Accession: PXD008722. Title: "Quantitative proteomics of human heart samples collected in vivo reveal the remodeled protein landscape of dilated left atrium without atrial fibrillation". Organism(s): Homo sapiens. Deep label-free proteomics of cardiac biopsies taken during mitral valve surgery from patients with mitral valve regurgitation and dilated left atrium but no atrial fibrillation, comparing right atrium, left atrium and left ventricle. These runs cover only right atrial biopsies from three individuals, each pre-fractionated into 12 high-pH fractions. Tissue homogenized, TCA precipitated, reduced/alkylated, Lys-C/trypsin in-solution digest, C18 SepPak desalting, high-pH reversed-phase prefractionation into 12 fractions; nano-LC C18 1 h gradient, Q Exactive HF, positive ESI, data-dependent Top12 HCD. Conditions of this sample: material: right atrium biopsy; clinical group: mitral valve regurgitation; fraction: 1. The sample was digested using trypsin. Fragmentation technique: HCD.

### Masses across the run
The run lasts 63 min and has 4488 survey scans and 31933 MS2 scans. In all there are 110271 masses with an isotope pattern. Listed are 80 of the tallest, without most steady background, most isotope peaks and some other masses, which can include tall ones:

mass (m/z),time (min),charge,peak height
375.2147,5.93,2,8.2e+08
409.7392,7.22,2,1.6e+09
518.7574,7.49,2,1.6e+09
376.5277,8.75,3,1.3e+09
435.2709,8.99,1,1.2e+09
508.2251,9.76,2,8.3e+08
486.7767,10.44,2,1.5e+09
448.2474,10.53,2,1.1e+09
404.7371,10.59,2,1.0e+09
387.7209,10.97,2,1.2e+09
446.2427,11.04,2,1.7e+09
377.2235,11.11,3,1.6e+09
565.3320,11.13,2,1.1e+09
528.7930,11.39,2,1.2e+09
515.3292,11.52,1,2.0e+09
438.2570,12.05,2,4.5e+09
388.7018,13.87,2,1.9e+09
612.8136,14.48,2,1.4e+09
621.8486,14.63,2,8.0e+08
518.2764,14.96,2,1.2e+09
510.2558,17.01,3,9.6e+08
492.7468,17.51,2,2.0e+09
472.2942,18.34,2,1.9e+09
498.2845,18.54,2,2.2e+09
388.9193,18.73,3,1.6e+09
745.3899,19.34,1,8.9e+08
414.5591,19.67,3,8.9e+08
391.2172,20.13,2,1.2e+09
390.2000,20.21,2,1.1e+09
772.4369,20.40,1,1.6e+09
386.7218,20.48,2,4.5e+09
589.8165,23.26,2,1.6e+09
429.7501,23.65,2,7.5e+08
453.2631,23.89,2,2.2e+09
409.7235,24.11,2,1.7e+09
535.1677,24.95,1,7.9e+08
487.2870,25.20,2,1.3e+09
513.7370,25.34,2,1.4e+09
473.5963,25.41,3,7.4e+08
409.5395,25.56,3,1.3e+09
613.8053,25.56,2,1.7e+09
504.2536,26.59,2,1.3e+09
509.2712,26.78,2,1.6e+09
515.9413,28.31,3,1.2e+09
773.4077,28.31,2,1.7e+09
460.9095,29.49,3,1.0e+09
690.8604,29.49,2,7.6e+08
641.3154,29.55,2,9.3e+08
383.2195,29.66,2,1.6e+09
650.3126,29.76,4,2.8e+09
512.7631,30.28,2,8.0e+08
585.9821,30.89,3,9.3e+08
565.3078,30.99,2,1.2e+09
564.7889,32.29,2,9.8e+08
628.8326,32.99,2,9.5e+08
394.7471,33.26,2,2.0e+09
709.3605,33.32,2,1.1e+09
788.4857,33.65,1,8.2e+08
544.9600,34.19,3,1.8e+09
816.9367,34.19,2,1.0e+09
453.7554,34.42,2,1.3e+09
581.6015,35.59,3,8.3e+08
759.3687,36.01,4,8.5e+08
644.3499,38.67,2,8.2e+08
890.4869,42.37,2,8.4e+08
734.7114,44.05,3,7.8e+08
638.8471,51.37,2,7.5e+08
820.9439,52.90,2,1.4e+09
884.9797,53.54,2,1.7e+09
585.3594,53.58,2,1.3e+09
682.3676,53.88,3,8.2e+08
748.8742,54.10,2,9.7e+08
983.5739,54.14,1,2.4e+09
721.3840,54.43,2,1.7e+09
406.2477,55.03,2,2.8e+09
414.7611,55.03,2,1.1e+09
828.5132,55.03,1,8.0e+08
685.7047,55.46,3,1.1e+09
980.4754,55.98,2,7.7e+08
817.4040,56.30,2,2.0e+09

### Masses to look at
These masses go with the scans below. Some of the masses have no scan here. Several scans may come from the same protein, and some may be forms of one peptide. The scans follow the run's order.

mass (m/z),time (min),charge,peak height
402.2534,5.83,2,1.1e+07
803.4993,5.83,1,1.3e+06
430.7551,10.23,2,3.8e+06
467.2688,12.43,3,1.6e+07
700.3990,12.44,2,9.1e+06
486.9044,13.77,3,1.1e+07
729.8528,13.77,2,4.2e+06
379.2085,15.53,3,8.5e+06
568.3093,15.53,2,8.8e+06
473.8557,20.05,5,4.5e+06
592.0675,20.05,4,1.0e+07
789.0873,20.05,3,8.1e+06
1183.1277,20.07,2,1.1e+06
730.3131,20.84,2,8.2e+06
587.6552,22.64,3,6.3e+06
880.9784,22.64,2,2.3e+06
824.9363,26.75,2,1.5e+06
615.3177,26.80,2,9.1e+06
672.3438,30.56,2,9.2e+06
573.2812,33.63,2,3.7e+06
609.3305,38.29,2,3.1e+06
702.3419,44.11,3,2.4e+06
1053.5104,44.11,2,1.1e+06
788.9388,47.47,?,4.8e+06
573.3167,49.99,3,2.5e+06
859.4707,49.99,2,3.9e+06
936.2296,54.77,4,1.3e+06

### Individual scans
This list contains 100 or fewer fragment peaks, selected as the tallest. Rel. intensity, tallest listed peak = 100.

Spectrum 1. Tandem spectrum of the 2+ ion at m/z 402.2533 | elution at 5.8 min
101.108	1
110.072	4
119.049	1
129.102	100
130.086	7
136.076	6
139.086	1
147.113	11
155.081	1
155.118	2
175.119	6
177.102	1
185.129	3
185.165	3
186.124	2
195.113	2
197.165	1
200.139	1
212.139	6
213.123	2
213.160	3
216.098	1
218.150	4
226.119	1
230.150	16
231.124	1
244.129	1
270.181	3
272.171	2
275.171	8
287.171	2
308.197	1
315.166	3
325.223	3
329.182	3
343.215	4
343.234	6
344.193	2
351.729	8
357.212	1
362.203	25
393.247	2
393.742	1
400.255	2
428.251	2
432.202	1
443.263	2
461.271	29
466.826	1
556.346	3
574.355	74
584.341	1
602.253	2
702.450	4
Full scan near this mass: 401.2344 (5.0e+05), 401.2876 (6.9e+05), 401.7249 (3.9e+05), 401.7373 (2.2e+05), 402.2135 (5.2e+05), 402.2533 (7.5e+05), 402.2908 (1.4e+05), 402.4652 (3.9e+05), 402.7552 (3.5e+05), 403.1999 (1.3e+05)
Rank 1: TKIVSGAK - very strong
Protein: Titin (TTN, Q8WZ42)
Matched peaks: imm(K) 101.108, y1-H2O 129.102, y1-NH3 130.086, y1 147.113, int IV-CO 185.165, y2-H2O 200.139, b2-H2O 212.139, b2-NH3 213.123, int IV 213.160, int SGA 216.098, y2 218.150, int VSG-H2O 226.119, b2 230.150, int VSG 244.129, y3 275.171, int VSGA 315.166, b3-H2O 325.223, y7-NH3++ 343.215, b3 343.234, y4-H2O 344.193, y7++ 351.729, int IVSG 357.212, y4 362.203, p-H2O++ 393.247, p-NH3++ 393.742, y5-H2O 443.263, y5 461.271, y6-H2O 556.346, y6 574.355, y7 702.450

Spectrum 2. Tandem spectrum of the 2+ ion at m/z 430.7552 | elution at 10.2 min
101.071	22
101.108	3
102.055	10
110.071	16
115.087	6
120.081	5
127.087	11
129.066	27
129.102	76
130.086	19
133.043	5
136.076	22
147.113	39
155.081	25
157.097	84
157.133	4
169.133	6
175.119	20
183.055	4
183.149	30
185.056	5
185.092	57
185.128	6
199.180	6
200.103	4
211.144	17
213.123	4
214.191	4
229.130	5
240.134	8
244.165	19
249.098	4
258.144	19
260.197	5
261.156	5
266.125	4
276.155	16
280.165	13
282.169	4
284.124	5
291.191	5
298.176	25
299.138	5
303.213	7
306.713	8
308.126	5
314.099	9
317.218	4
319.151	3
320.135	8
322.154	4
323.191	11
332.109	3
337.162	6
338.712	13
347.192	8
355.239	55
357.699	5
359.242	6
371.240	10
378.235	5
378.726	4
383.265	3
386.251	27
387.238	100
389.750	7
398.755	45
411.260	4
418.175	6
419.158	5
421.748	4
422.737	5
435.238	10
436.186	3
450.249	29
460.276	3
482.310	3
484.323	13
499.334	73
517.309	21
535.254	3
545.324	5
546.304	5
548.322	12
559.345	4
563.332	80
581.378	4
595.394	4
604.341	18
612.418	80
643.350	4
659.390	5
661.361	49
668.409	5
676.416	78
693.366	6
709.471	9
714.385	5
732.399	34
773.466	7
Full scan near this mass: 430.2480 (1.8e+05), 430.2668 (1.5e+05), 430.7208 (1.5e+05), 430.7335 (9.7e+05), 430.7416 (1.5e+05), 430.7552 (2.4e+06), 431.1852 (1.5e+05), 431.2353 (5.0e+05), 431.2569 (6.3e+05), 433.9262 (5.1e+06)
Rank 1: SPLLM[Oxidation]RK - very strong
Protein: Titin (TTN, Q8WZ42)
Matched peaks: imm(K) 101.108, y1-H2O 129.102, y1-NH3 130.086, y1 147.113, a2 157.097, b2 185.092, b3-H2O 280.165, y4++ 282.169, b3 298.176, y2 303.213, y5-CH4SO++ 306.713, y5++ 338.712, y6-CH4SO++ 355.239, b6++ 357.699, y6-NH3++ 378.726, a4 383.265, y3-CH4SO 386.251, y6++ 387.238, p-CH4SO++ 398.755, b4 411.260, p-H2O++ 421.748, y3 450.249, y4-CH4SO 499.334, y4-H2O 545.324, y4-NH3 546.304, y4 563.332, y5-CH4SO 612.418, y5-NH3 659.390, y5 676.416, y6-CH4SO 709.471, y6 773.466

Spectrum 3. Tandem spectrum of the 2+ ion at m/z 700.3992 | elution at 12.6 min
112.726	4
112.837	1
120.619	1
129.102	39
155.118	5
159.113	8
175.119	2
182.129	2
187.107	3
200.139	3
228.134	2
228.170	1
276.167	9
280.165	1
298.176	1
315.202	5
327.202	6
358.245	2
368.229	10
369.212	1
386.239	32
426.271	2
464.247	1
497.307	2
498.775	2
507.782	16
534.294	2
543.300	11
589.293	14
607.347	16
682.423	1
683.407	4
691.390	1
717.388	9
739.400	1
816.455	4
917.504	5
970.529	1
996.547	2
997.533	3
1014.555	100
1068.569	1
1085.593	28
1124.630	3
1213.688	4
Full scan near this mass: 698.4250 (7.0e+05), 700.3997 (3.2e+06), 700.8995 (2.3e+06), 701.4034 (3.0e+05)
Rank 1: SVKAPTVKPSETR - very strong
Protein: Titin (TTN, Q8WZ42)
Matched peaks: a2 159.113, y1 175.119, b2 187.107, int KA 200.139, int VK 228.170, y2 276.167, b3-NH3 298.176, b3 315.202, a4 358.245, b4-H2O 368.229, b4-NH3 369.212, b4 386.239, int PTVK 426.271, y9-H2O++ 498.775, y9++ 507.782, y10-H2O++ 534.294, y10++ 543.300, y5 589.293, y11++ 607.347, b7 683.407, p-H2O++ 691.390, y6 717.388, y7 816.455, y8 917.504, y9-H2O 996.547, y9-NH3 997.533, y9 1014.555, y10-NH3 1068.569, y10 1085.593, b11 1124.630, y11 1213.688

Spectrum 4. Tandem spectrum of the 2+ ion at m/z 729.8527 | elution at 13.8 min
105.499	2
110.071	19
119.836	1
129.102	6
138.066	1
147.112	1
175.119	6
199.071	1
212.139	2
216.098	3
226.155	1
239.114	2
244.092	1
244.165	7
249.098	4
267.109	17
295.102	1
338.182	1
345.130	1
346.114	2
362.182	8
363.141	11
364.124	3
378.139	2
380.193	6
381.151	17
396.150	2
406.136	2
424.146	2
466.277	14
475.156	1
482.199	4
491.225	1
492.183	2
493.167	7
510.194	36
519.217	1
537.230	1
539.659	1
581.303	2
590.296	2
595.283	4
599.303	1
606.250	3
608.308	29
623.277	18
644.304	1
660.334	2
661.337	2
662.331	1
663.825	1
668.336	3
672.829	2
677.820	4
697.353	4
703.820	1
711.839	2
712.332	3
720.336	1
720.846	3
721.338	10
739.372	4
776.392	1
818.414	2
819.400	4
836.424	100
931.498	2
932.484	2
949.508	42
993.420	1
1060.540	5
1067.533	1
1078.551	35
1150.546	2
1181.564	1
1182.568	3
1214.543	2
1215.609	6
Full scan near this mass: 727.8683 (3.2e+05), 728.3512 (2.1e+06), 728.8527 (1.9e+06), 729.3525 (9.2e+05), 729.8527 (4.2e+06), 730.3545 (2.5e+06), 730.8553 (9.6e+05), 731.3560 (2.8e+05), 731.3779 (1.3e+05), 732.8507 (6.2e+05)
Rank 1: NEHELPASDKYR - very strong
Protein: Titin (TTN, Q8WZ42)
Matched peaks: imm(H) 110.071, y1 175.119, a2 216.098, int EH-CO 239.114, b2 244.092, int EH-H2O 249.098, int EH 267.109, y2 338.182, int HEL-H2O 362.182, b3-H2O 363.141, b3-NH3 364.124, int EHE-H2O 378.139, int HEL 380.193, b3 381.151, int EHE 396.150, y3 466.277, a4 482.199, b4-H2O 492.183, b4-NH3 493.167, b4 510.194, y4 581.303, a5 595.283, y10-H2O++ 599.303, b5-NH3 606.250, y10++ 608.308, b5 623.277, y11-H2O++ 663.825, y5 668.336, y11++ 672.829, b6 720.336, p-H2O++ 720.846, p-NH3++ 721.338, y6 739.372, y7-H2O 818.414, y7-NH3 819.400, y7 836.424, y8-H2O 931.498, y8-NH3 932.484, y8 949.508, b9 993.420, y9-H2O 1060.540, y9 1078.551, y10 1215.609

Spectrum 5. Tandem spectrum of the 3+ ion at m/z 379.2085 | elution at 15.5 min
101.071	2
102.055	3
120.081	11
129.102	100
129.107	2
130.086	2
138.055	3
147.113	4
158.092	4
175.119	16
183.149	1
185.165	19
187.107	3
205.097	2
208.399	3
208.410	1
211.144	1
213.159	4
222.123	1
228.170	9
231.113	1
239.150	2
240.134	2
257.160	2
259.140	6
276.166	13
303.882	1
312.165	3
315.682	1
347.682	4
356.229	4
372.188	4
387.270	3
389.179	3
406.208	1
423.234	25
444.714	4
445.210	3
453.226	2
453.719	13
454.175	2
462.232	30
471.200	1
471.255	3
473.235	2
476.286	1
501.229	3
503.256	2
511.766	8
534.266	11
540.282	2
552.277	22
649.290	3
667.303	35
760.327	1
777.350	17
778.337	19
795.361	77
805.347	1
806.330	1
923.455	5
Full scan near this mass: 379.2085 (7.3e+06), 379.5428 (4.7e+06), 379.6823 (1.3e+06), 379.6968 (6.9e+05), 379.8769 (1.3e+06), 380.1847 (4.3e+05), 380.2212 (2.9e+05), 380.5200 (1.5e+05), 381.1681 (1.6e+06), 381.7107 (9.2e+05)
Rank 1: IVKQDEFTR - very strong
Protein: Titin (TTN, Q8WZ42)
Matched peaks: imm(Q) 101.071, imm(E) 102.055, imm(F) 120.081, y1-NH3 158.092, y1 175.119, a2 185.165, b2 213.159, int VK 228.170, int KQ 257.160, y2-NH3 259.140, y2 276.166, int VKQ 356.229, int KQD 372.188, y6-H2O++ 389.179, y3-NH3 406.208, y3 423.234, y7-H2O++ 453.226, y7-NH3++ 453.719, y7++ 462.232, int VKQD 471.255, int KQDE 501.229, y8-NH3++ 503.256, y8++ 511.766, y4-H2O 534.266, y4 552.277, y5-H2O 649.290, y5 667.303, y6-H2O 777.350, y6-NH3 778.337, y6 795.361, y7 923.455

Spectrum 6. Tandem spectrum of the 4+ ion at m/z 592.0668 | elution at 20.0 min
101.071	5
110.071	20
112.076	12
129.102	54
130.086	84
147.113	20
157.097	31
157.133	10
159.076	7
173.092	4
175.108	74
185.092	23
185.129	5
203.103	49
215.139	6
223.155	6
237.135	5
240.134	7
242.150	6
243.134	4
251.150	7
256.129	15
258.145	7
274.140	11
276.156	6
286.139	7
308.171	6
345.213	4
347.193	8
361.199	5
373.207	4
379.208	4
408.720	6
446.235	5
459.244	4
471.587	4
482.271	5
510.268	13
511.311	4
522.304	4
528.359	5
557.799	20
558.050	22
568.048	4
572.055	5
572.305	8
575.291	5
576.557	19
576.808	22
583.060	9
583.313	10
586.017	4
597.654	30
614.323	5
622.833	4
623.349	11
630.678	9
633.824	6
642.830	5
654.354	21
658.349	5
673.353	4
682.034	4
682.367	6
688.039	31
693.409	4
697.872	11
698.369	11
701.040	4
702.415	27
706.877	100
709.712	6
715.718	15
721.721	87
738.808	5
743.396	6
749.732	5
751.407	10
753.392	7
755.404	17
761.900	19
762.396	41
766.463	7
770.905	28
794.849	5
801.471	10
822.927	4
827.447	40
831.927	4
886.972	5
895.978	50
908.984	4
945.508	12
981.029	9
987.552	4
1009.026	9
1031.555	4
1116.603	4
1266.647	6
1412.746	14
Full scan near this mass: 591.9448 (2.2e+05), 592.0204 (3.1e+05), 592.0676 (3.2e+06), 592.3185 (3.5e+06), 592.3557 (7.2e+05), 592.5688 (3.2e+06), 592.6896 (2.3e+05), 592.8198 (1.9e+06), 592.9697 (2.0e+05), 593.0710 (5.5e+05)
Rank 1: TTTTAVHIQPAQEQVRKEAEK - very strong
Protein: Titin (TTN, Q8WZ42)
Matched peaks: imm(Q) 101.071, imm(H) 110.071, y1-H2O 129.102, y1-NH3 130.086, y1 147.113, int TA 173.092, a2 175.108, b2-H2O 185.092, b2 203.103, int HI-CO 223.155, int VH 237.135, int IQ 242.150, int HI 251.150, int TTA-H2O 256.129, y2-H2O 258.145, int TTA 274.140, y2 276.156, b3-H2O 286.139, int AVH 308.171, y3 347.193, int TTAV 373.207, int HIQ 379.208, y12+++ 471.587, y15+++ 597.654, y10-NH3++ 614.323, y10++ 622.833, b17+++ 630.678, y17+++ 654.354, y11++ 658.349, y18+++ 688.039, y12-H2O++ 697.872, y12-NH3++ 698.369, y12++ 706.877, y19+++ 721.721, y20+++ 755.404, y13-H2O++ 761.900, y13-NH3++ 762.396, y13++ 770.905, y14++ 827.447, y15-H2O++ 886.972, y15++ 895.978, b17++ 945.508, y17++ 981.029, y8 987.552, y18++ 1031.555, y9 1116.603, y12 1412.746

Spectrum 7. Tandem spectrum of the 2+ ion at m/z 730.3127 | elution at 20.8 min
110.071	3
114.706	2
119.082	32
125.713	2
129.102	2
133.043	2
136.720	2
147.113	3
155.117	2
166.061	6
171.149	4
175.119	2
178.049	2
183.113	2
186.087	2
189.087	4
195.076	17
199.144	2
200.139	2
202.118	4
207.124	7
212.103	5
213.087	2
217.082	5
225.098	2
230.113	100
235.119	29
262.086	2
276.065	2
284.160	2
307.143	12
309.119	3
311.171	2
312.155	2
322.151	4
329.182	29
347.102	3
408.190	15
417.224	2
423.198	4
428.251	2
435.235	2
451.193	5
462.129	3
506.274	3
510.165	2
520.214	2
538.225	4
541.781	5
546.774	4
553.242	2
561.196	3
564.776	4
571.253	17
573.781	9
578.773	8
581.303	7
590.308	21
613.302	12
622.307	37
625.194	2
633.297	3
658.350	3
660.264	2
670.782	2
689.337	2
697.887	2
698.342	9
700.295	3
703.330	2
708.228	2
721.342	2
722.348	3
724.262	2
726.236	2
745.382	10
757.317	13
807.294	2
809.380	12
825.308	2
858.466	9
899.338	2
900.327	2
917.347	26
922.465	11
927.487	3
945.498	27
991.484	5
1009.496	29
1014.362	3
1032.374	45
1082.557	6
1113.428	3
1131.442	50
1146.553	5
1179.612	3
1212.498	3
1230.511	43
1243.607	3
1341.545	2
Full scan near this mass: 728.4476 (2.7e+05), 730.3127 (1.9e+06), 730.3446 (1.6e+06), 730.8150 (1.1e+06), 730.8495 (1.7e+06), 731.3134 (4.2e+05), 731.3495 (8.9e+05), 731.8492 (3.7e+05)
Rank 1: TQVVDC[Carbamidomethyl]GEYTC[Carbamidomethyl]K - very strong
Protein: Titin (TTN, Q8WZ42)
Matched peaks: y1-H2O 129.102, imm(C(cam)) 133.043, y1 147.113, int VV-CO 171.149, int VV 199.144, a2 202.118, b2-H2O 212.103, b2-NH3 213.087, b2 230.113, int TC[Carbamidomethyl] 262.086, int DC[Carbamidomethyl] 276.065, y2 307.143, b3-H2O 311.171, b3-NH3 312.155, b3 329.182, int C[Carbamidomethyl]GE 347.102, y3 408.190, b4 428.251, int DC[Carbamidomethyl]GE 462.129, int C[Carbamidomethyl]GEY 510.165, y4-H2O 553.242, y4 571.253, y11-H2O++ 670.782, y5 700.295, y6 757.317, y7-H2O 899.338, y7-NH3 900.327, y7 917.347, y8-H2O 1014.362, y8 1032.374, y9-H2O 1113.428, y9 1131.442, y10-H2O 1212.498, y10 1230.511, y11-NH3 1341.545
Likely interfering peptide: SEPHSLSSEALM[Oxidation]R [z=2] - y1 175.119, b2 217.082, y2 322.151, y3 435.235, b4 451.193, y4 506.274, b5 538.225, y6 722.348, y7 809.380, y8 922.465, y9 1009.496, y10 1146.553, y11 1243.607

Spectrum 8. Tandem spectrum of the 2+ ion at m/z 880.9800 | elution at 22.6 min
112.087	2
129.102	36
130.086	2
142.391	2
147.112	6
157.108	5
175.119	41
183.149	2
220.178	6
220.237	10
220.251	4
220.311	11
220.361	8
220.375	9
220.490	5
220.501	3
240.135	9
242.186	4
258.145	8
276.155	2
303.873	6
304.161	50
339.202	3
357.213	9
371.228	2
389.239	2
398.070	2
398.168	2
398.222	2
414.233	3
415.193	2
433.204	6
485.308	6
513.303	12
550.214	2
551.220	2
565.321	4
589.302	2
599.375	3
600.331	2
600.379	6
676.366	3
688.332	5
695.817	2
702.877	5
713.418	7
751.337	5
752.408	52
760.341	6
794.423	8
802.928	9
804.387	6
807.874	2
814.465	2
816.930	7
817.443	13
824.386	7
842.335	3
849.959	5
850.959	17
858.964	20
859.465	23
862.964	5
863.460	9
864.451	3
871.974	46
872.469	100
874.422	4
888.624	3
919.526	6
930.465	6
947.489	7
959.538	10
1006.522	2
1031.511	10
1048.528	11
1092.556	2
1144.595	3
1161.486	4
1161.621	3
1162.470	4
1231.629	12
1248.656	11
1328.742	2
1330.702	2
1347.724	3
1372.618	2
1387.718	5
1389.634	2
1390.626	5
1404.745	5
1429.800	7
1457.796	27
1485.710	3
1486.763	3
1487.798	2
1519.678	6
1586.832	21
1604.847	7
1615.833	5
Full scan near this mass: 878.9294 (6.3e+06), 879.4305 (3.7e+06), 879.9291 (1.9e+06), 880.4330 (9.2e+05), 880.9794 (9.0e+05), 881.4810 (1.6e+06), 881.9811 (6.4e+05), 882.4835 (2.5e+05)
Rank 1: KEVGVSITGTTVREER - very strong
Protein: Titin (TTN, Q8WZ42)
Matched peaks: imm(R-NH3) 112.087, y1-H2O 157.108, y1 175.119, b2-H2O 240.135, b2 258.145, y2 304.161, b3-H2O 339.202, b3 357.213, b4 414.233, y3-H2O 415.193, y3 433.204, a5 485.308, b5 513.303, y4 589.302, b6 600.331, y13++ 702.877, b7 713.418, y14++ 752.408, b8 814.465, y15++ 816.930, p-H2O++ 871.974, p-NH3++ 872.469, y8-NH3 930.465, y8 947.489, y9-NH3 1031.511, y9 1048.528, y10-NH3 1144.595, y10 1161.621, y11-NH3 1231.629, y11 1248.656, b13 1328.742, y12-NH3 1330.702, y12 1347.724, y13-NH3 1387.718, y13 1404.745, a14 1429.800, b14 1457.796, b15 1586.832, y15-NH3 1615.833

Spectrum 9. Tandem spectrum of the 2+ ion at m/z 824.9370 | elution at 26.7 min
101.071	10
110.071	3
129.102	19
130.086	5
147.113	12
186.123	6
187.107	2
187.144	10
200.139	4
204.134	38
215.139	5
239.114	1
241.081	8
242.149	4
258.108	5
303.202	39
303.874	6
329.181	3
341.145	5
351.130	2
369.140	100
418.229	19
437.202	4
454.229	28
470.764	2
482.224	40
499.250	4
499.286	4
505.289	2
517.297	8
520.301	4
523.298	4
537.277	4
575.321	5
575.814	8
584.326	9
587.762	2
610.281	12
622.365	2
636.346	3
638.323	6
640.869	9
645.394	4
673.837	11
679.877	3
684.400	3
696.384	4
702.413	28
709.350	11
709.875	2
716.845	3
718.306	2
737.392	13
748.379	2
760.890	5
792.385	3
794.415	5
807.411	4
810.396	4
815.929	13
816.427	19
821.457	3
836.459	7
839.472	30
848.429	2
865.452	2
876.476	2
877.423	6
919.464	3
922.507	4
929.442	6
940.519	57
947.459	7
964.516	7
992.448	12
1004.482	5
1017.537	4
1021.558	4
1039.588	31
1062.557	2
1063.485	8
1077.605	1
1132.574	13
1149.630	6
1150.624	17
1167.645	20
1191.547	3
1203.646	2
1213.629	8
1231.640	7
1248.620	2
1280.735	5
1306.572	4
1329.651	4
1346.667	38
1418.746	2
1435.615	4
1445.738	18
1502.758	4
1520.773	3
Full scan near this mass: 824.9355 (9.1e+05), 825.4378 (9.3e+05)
Rank 1: [Gln->pyro-Glu]-QEQIQVTHGKVDVGK - very strong
Protein: Titin (TTN, Q8WZ42)
Matched peaks: imm(Q) 101.071, imm(H) 110.071, y1-H2O 129.102, y1-NH3 130.086, y1 147.113, y2-H2O 186.123, y2-NH3 187.107, y2 204.134, int TH 239.114, b2 241.081, int QI 242.149, int EQ 258.108, y3 303.202, int QVT 329.181, a3 341.145, b3-H2O 351.130, b3 369.140, y4 418.229, a4 454.229, y9++ 470.764, b4 482.224, int EQIQ 499.250, y5-H2O 499.286, y5 517.297, y10++ 520.301, y11-H2O++ 575.321, y11-NH3++ 575.814, y11++ 584.326, b5 610.281, y12++ 640.869, y6 645.394, b12++ 673.837, y7-H2O 684.400, y13-NH3++ 696.384, y7 702.413, b6 709.350, b7-H2O 792.385, b7 810.396, p-H2O++ 815.929, p-NH3++ 816.427, y8-H2O 821.457, y8 839.472, a8 919.464, y9-H2O 922.507, b8-H2O 929.442, y9 940.519, b8 947.459, b9 1004.482, y10 1039.588, b10 1132.574, y11-H2O 1149.630, y11-NH3 1150.624, y11 1167.645, a11 1203.646, b11-H2O 1213.629, b11 1231.640, y12 1280.735, b12-NH3 1329.651, b12 1346.667, b13 1445.738, b14 1502.758

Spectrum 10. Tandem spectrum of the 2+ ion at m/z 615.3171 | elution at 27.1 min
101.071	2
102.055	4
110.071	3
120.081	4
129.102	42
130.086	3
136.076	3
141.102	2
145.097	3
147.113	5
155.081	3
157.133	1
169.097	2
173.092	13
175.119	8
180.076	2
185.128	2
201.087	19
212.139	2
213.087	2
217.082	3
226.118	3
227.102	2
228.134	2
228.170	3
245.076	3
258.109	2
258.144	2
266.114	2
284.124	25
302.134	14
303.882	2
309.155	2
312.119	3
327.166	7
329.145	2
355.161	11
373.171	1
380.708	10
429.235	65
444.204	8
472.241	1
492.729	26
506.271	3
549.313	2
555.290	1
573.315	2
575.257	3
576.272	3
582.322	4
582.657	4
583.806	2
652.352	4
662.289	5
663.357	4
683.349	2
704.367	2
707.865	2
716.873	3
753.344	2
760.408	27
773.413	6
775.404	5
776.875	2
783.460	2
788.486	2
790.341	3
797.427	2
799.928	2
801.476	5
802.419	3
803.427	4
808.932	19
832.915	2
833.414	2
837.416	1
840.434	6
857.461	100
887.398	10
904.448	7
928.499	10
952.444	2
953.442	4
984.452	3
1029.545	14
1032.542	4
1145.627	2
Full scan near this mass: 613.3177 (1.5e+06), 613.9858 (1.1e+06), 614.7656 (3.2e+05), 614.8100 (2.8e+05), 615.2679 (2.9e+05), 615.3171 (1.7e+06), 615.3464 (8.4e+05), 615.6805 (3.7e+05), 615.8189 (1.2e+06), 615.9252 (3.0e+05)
Rank 1: AETAPPNFVQR - very strong
Protein: Titin (TTN, Q8WZ42)
Matched peaks: imm(Q) 101.071, imm(E) 102.055, imm(F) 120.081, int AP-CO 141.102, int AP 169.097, a2 173.092, y1 175.119, b2 201.087, int VQ 228.134, b3-H2O 284.124, b3 302.134, int PPN 309.155, b4-H2O 355.161, b4 373.171, y6++ 380.708, y7++ 429.235, y9-H2O++ 506.271, y4 549.313, int PPNFV 555.290, y5 663.357, int PPNFVQ 683.349, y6 760.408, y7-NH3 840.434, y7 857.461, y8 928.499, y9 1029.545

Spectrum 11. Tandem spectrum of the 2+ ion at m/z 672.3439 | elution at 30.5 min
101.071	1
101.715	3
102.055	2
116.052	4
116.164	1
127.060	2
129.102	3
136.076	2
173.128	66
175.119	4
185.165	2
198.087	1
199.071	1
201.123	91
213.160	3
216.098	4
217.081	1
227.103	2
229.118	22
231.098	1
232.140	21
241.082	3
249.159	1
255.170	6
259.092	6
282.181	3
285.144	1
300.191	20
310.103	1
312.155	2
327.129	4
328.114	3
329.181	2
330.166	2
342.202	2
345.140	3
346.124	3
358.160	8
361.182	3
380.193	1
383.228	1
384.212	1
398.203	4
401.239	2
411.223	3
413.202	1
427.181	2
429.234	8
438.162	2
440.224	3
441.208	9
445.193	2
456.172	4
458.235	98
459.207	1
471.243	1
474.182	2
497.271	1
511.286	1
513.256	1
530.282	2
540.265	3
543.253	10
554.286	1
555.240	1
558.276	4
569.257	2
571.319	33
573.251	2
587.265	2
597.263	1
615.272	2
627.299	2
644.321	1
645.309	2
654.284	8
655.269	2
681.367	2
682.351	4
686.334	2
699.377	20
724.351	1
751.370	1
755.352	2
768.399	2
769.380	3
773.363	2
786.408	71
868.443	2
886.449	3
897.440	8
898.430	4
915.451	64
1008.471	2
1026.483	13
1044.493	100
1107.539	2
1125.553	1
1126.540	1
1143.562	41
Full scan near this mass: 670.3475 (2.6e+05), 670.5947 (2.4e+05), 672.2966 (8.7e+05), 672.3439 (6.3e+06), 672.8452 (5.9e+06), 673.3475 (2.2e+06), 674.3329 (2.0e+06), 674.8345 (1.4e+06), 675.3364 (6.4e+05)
Rank 1: SLVEESQLPEGR - very strong
Protein: Titin (TTN, Q8WZ42)
Matched peaks: imm(Q) 101.071, imm(E) 102.055, a2 173.128, y1 175.119, int LV-CO 185.165, int SQ-H2O 198.087, int ES-H2O 199.071, b2 201.123, int LV 213.160, int SQ 216.098, int ES 217.081, int PE 227.103, int VE 229.118, int EE-CO 231.098, y2 232.140, int EE-H2O 241.082, int EE 259.092, b3-H2O 282.181, b3 300.191, int ESQ-H2O 327.129, int EES-H2O 328.114, int SQL 329.181, int LVE 342.202, int ESQ 345.140, int EES 346.124, int VEE 358.160, y3 361.182, a4 401.239, b4-H2O 411.223, b4 429.234, y4-H2O 440.224, y4-NH3 441.208, int VEES 445.193, y4 458.235, int LVEE 471.243, int EESQ 474.182, a5 530.282, b5-H2O 540.265, b5 558.276, y5 571.319, b6-H2O 627.299, b6 645.309, y6-H2O 681.367, y6-NH3 682.351, y6 699.377, b7-H2O 755.352, y7-H2O 768.399, y7-NH3 769.380, b7 773.363, y7 786.408, b8-H2O 868.443, b8 886.449, y8-H2O 897.440, y8-NH3 898.430, y8 915.451, y9-H2O 1026.483, y9 1044.493, y10-H2O 1125.553, y10-NH3 1126.540, y10 1143.562

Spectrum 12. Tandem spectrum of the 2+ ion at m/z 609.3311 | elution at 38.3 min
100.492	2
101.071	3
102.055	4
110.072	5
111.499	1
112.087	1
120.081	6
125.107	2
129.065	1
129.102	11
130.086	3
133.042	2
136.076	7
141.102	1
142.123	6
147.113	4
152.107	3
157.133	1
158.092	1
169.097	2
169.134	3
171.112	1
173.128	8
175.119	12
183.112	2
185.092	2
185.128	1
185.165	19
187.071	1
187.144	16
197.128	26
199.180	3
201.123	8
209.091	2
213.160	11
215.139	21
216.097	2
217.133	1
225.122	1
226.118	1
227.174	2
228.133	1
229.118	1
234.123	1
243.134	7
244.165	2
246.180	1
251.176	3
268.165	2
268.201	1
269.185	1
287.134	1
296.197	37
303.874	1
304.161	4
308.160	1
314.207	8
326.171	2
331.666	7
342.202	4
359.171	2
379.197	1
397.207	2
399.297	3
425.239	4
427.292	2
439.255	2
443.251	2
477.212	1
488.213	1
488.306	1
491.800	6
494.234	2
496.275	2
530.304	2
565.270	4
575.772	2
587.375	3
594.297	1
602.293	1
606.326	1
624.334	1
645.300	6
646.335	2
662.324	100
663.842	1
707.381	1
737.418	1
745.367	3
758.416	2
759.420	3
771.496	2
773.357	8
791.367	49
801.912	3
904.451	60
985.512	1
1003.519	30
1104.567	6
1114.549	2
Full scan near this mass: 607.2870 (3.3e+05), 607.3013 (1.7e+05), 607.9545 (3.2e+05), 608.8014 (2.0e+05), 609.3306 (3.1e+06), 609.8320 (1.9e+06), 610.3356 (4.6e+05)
Rank 1: LTVIEPAW[Trp->Kynurenin]ER - strong
Protein: Titin (TTN, Q8WZ42)
Matched peaks: imm(E) 102.055, imm(R-NH3) 112.087, int PA-CO 141.102, y1-NH3 158.092, int PA 169.097, int TV-CO 173.128, y1 175.119, int TV-H2O 183.112, int VI-CO 185.165, a2 187.144, b2-H2O 197.128, int TV 201.123, int VI 213.160, b2 215.139, int IE-H2O 225.122, int IE 243.134, y2-NH3 287.134, b3-H2O 296.197, y2 304.161, b3 314.207, y5++ 331.666, int VIE 342.202, int PAW[Trp->Kynurenin] 359.171, a4 399.297, b4 427.292, int VIEP 439.255, int TVIE 443.251, y3-NH3 477.212, int EPAW[Trp->Kynurenin] 488.213, y3 494.234, y4 565.270, y5-NH3 645.300, y5 662.324, y6-H2O 773.357, y6 791.367, y7 904.451, y8-H2O 985.512, y8 1003.519, y9 1104.567

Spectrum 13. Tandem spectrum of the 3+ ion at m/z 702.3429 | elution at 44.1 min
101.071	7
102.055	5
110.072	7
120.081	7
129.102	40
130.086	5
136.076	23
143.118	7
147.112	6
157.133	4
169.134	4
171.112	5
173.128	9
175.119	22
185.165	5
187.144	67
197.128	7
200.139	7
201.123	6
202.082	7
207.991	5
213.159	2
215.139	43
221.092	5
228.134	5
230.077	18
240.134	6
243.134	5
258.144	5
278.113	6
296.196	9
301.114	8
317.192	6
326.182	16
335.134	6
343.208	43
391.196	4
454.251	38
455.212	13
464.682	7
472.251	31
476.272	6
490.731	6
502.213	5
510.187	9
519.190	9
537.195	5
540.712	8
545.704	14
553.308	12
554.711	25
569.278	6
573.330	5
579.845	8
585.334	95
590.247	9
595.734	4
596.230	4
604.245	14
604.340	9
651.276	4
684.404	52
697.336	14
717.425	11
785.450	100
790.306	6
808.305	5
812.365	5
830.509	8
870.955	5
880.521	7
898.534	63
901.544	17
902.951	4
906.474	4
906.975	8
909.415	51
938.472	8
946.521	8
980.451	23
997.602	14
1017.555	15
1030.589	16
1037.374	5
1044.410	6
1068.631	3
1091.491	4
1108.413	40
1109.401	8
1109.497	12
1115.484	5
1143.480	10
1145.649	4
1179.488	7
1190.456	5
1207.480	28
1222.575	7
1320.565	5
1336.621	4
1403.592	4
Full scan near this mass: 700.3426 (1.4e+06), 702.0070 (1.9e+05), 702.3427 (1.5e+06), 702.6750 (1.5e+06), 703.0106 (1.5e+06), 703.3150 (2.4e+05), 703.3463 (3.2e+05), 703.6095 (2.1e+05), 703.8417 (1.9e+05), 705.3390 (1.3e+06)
Rank 1: NDAGM[Oxidation]REC[Carbamidomethyl]SAVLTVLEPAR - very strong
Protein: Titin (TTN, Q8WZ42)
Matched peaks: imm(E) 102.055, int AV-CO 143.118, int AV 171.112, int TV-CO 173.128, y1 175.119, int VL-CO 185.165, int LT-CO 187.144, int LT-H2O 197.128, int TV 201.123, a2 202.082, int VL 213.159, int LT 215.139, b2 230.077, int SAV-H2O 240.134, int LE 243.134, int SAV 258.144, b3 301.114, y3-NH3 326.182, y3 343.208, y4 472.251, b9-H2O++ 510.187, b9++ 519.190, b10-H2O++ 545.704, b10++ 554.711, y5 585.334, b11-NH3++ 595.734, b11++ 604.245, y6 684.404, y7 785.450, b7 790.306, y16-CH4SO++ 870.955, y8-H2O 880.521, y8 898.534, y16++ 902.951, y17-CH4SO++ 906.474, y17-CH4SO++ isotope 906.975, y17++ 938.472, y9 997.602, b9 1037.374, b10-CH4SO 1044.410, y10 1068.631, b10 1108.413, b11-CH4SO 1143.480, a11 1179.488, b11-NH3 1190.456, b11 1207.480, b12 1320.565, b13-H2O 1403.592

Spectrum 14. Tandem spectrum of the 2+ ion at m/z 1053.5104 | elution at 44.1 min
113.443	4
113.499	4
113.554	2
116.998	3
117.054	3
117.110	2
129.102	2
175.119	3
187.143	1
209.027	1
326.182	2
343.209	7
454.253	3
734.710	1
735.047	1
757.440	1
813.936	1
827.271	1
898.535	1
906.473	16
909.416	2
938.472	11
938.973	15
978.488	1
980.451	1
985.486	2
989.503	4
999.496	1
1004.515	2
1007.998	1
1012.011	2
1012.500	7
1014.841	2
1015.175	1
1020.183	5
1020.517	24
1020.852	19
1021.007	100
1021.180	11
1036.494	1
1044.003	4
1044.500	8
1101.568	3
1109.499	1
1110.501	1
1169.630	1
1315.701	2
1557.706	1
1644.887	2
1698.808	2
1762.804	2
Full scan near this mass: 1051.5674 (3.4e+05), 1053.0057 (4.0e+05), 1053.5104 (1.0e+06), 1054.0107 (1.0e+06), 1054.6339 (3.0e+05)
Rank 1: NDAGM[Oxidation]REC[Carbamidomethyl]SAVLTVLEPAR at M+1 - strong
Protein: Titin (TTN, Q8WZ42)
Matched peaks: y1 175.119, y3-NH3 326.182, y3 343.209, y8 898.535, y17-CH4SO++ 906.473, y17++ 938.472, y17++ isotope 938.973, p-CH4SO++ 1021.007, p-H2O++ 1044.003, p-NH3++ 1044.500, y12 1315.701, b16-CH4SO 1698.808, b16 1762.804

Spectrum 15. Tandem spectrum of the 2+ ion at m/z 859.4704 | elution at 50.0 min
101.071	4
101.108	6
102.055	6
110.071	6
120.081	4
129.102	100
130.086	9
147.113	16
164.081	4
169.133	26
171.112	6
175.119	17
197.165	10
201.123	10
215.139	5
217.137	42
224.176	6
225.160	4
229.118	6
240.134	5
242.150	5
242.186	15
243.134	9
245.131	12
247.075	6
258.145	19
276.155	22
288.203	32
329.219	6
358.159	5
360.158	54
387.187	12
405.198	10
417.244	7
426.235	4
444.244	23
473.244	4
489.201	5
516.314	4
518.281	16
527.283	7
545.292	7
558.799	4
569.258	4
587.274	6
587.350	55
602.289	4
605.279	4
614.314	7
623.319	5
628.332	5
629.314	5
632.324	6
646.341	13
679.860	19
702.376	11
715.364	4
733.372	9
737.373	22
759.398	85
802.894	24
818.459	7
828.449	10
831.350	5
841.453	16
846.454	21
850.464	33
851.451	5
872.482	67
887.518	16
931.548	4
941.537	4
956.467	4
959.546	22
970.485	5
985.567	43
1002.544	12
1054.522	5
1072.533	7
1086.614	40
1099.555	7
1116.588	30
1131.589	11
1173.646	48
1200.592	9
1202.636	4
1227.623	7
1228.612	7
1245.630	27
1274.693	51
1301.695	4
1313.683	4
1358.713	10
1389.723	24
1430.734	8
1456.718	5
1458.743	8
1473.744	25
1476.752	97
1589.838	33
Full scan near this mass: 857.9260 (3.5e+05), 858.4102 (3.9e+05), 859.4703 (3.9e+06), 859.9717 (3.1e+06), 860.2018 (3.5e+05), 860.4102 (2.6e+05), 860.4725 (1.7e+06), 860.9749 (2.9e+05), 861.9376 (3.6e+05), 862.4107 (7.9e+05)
Rank 1: KLSDTSTLIGDAVELR - very strong
Protein: Titin (TTN, Q8WZ42)
Matched peaks: a1 101.108, imm(E) 102.055, int IG 171.112, y1 175.119, int LS 201.123, int TL 215.139, b2-H2O 224.176, b2-NH3 225.160, int VE 229.118, b2 242.186, int EL 243.134, y2 288.203, b3 329.219, y3 417.244, b4-H2O 426.235, b4 444.244, y4 516.314, b5-H2O 527.283, b5 545.292, y5 587.350, b6-H2O 614.314, b6 632.324, y6 702.376, b7-H2O 715.364, b7 733.372, y7 759.398, a8 818.459, b8-H2O 828.449, b8 846.454, p-H2O++ 850.464, y8 872.482, a9 931.548, b9-H2O 941.537, b9 959.546, y9 985.567, y10 1086.614, b11 1131.589, y11 1173.646, y12 1274.693, b13 1301.695, y13 1389.723, b14 1430.734, y14-H2O 1458.743, y14 1476.752, y15 1589.838

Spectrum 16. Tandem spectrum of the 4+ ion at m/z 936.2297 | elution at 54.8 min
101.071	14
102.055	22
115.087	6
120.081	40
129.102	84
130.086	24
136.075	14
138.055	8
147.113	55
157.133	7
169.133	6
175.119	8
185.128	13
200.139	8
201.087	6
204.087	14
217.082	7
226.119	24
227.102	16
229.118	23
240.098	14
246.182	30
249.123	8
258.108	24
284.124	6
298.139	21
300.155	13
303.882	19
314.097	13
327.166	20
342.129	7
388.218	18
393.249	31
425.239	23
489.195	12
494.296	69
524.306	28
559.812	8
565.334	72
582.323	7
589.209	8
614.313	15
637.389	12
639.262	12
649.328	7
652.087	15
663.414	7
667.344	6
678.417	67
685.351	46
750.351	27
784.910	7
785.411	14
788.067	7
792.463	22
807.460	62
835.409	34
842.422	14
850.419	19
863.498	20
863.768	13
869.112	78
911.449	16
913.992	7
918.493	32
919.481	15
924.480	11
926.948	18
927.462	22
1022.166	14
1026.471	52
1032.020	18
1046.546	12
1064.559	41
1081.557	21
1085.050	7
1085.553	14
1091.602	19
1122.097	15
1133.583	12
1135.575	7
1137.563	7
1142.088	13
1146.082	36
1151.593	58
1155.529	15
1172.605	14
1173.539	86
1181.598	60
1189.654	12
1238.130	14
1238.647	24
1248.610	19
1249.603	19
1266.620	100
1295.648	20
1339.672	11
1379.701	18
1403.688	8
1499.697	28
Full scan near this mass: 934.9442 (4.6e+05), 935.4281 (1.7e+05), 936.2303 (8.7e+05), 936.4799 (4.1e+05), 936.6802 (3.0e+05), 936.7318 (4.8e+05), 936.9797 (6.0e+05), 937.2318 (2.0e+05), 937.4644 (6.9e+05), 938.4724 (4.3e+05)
Rank 1: AKSTPEAPEDFPQTPLKGPAVEALDSEQEIATFVK at M+1 - very strong
Protein: Titin (TTN, Q8WZ42)
Matched peaks: imm(Q) 101.071, imm(E) 102.055, imm(F) 120.081, y1-H2O 129.102, y1-NH3 130.086, y1 147.113, int AL-CO 157.133, int AL 185.128, b2 200.139, int EA 201.087, int SE 217.082, int PQ 226.119, int PE 227.102, int VE 229.118, int EQ-H2O 240.098, y2 246.182, int TF 249.123, int EQ 258.108, int PEA 298.139, int AVE 300.155, int PQT 327.166, int PED 342.129, b4 388.218, y3 393.249, int PEDF 489.195, y4 494.296, y5 565.334, b6 614.313, int PEAPED 639.262, b7-H2O 667.344, y6 678.417, b7 685.351, b14++ 750.351, b23+++ 788.067, y7 807.460, b9 911.449, y8-NH3 918.493, b10 1026.471, b20++ 1032.020, y9-H2O 1046.546, y9 1064.559, b21++ 1081.557, y10-H2O 1133.583, b22-NH3++ 1137.563, b22++ 1146.082, y10 1151.593, b11-H2O 1155.529, b11 1173.539, b23++ 1181.598, b24++ 1238.130, y11-H2O 1248.610, y11-H2O isotope 1249.603, y11 1266.620, b25++ 1295.648, y12 1379.701, b27++ 1403.688, b14 1499.697

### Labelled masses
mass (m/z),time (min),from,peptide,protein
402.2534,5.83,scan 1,TKIVSGAK,TTN
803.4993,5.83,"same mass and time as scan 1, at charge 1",TKIVSGAK,TTN
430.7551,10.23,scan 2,SPLLM[Oxidation]RK,TTN
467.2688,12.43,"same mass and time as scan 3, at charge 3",SVKAPTVKPSETR,TTN
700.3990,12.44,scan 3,SVKAPTVKPSETR,TTN
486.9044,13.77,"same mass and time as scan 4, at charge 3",NEHELPASDKYR,TTN
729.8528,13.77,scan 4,NEHELPASDKYR,TTN
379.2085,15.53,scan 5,IVKQDEFTR,TTN
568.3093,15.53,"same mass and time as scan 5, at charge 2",IVKQDEFTR,TTN
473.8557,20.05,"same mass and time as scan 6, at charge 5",TTTTAVHIQPAQEQVRKEAEK,TTN
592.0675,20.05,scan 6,TTTTAVHIQPAQEQVRKEAEK,TTN
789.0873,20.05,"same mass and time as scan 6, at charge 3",TTTTAVHIQPAQEQVRKEAEK,TTN
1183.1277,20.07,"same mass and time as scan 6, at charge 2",TTTTAVHIQPAQEQVRKEAEK,TTN
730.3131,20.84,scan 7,TQVVDC[Carbamidomethyl]GEYTC[Carbamidomethyl]K,TTN
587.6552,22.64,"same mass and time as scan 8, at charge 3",KEVGVSITGTTVREER,TTN
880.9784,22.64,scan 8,KEVGVSITGTTVREER,TTN
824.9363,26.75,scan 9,[Gln->pyro-Glu]-QEQIQVTHGKVDVGK,TTN
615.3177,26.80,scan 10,AETAPPNFVQR,TTN
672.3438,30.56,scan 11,SLVEESQLPEGR,TTN
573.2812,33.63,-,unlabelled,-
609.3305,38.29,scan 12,LTVIEPAW[Trp->Kynurenin]ER,TTN
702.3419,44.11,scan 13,NDAGM[Oxidation]REC[Carbamidomethyl]SAVLTVLEPAR,TTN
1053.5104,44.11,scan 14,NDAGM[Oxidation]REC[Carbamidomethyl]SAVLTVLEPAR at M+1,TTN
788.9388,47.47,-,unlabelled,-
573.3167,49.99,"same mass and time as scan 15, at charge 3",KLSDTSTLIGDAVELR,TTN
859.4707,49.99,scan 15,KLSDTSTLIGDAVELR,TTN
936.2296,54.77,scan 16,AKSTPEAPEDFPQTPLKGPAVEALDSEQEIATFVK at M+1,TTN

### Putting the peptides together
- Scans 1, 2, 3, 4, 5, 6, 7, 8, 9, 10, 11, 12, 13, 14, 15 and 16: 15 peptides of Titin (TTN, Q8WZ42). These scans cover residues 99-109, 323-329, 453-473, 683-697, 858-870, 900-915, 1799-1810, 3725-3759, 4445-4456, 6387-6398, 6765-6772, 7483-7498, 7555-7573, 8243-8251 and 9667-9676 of its 34350 residues.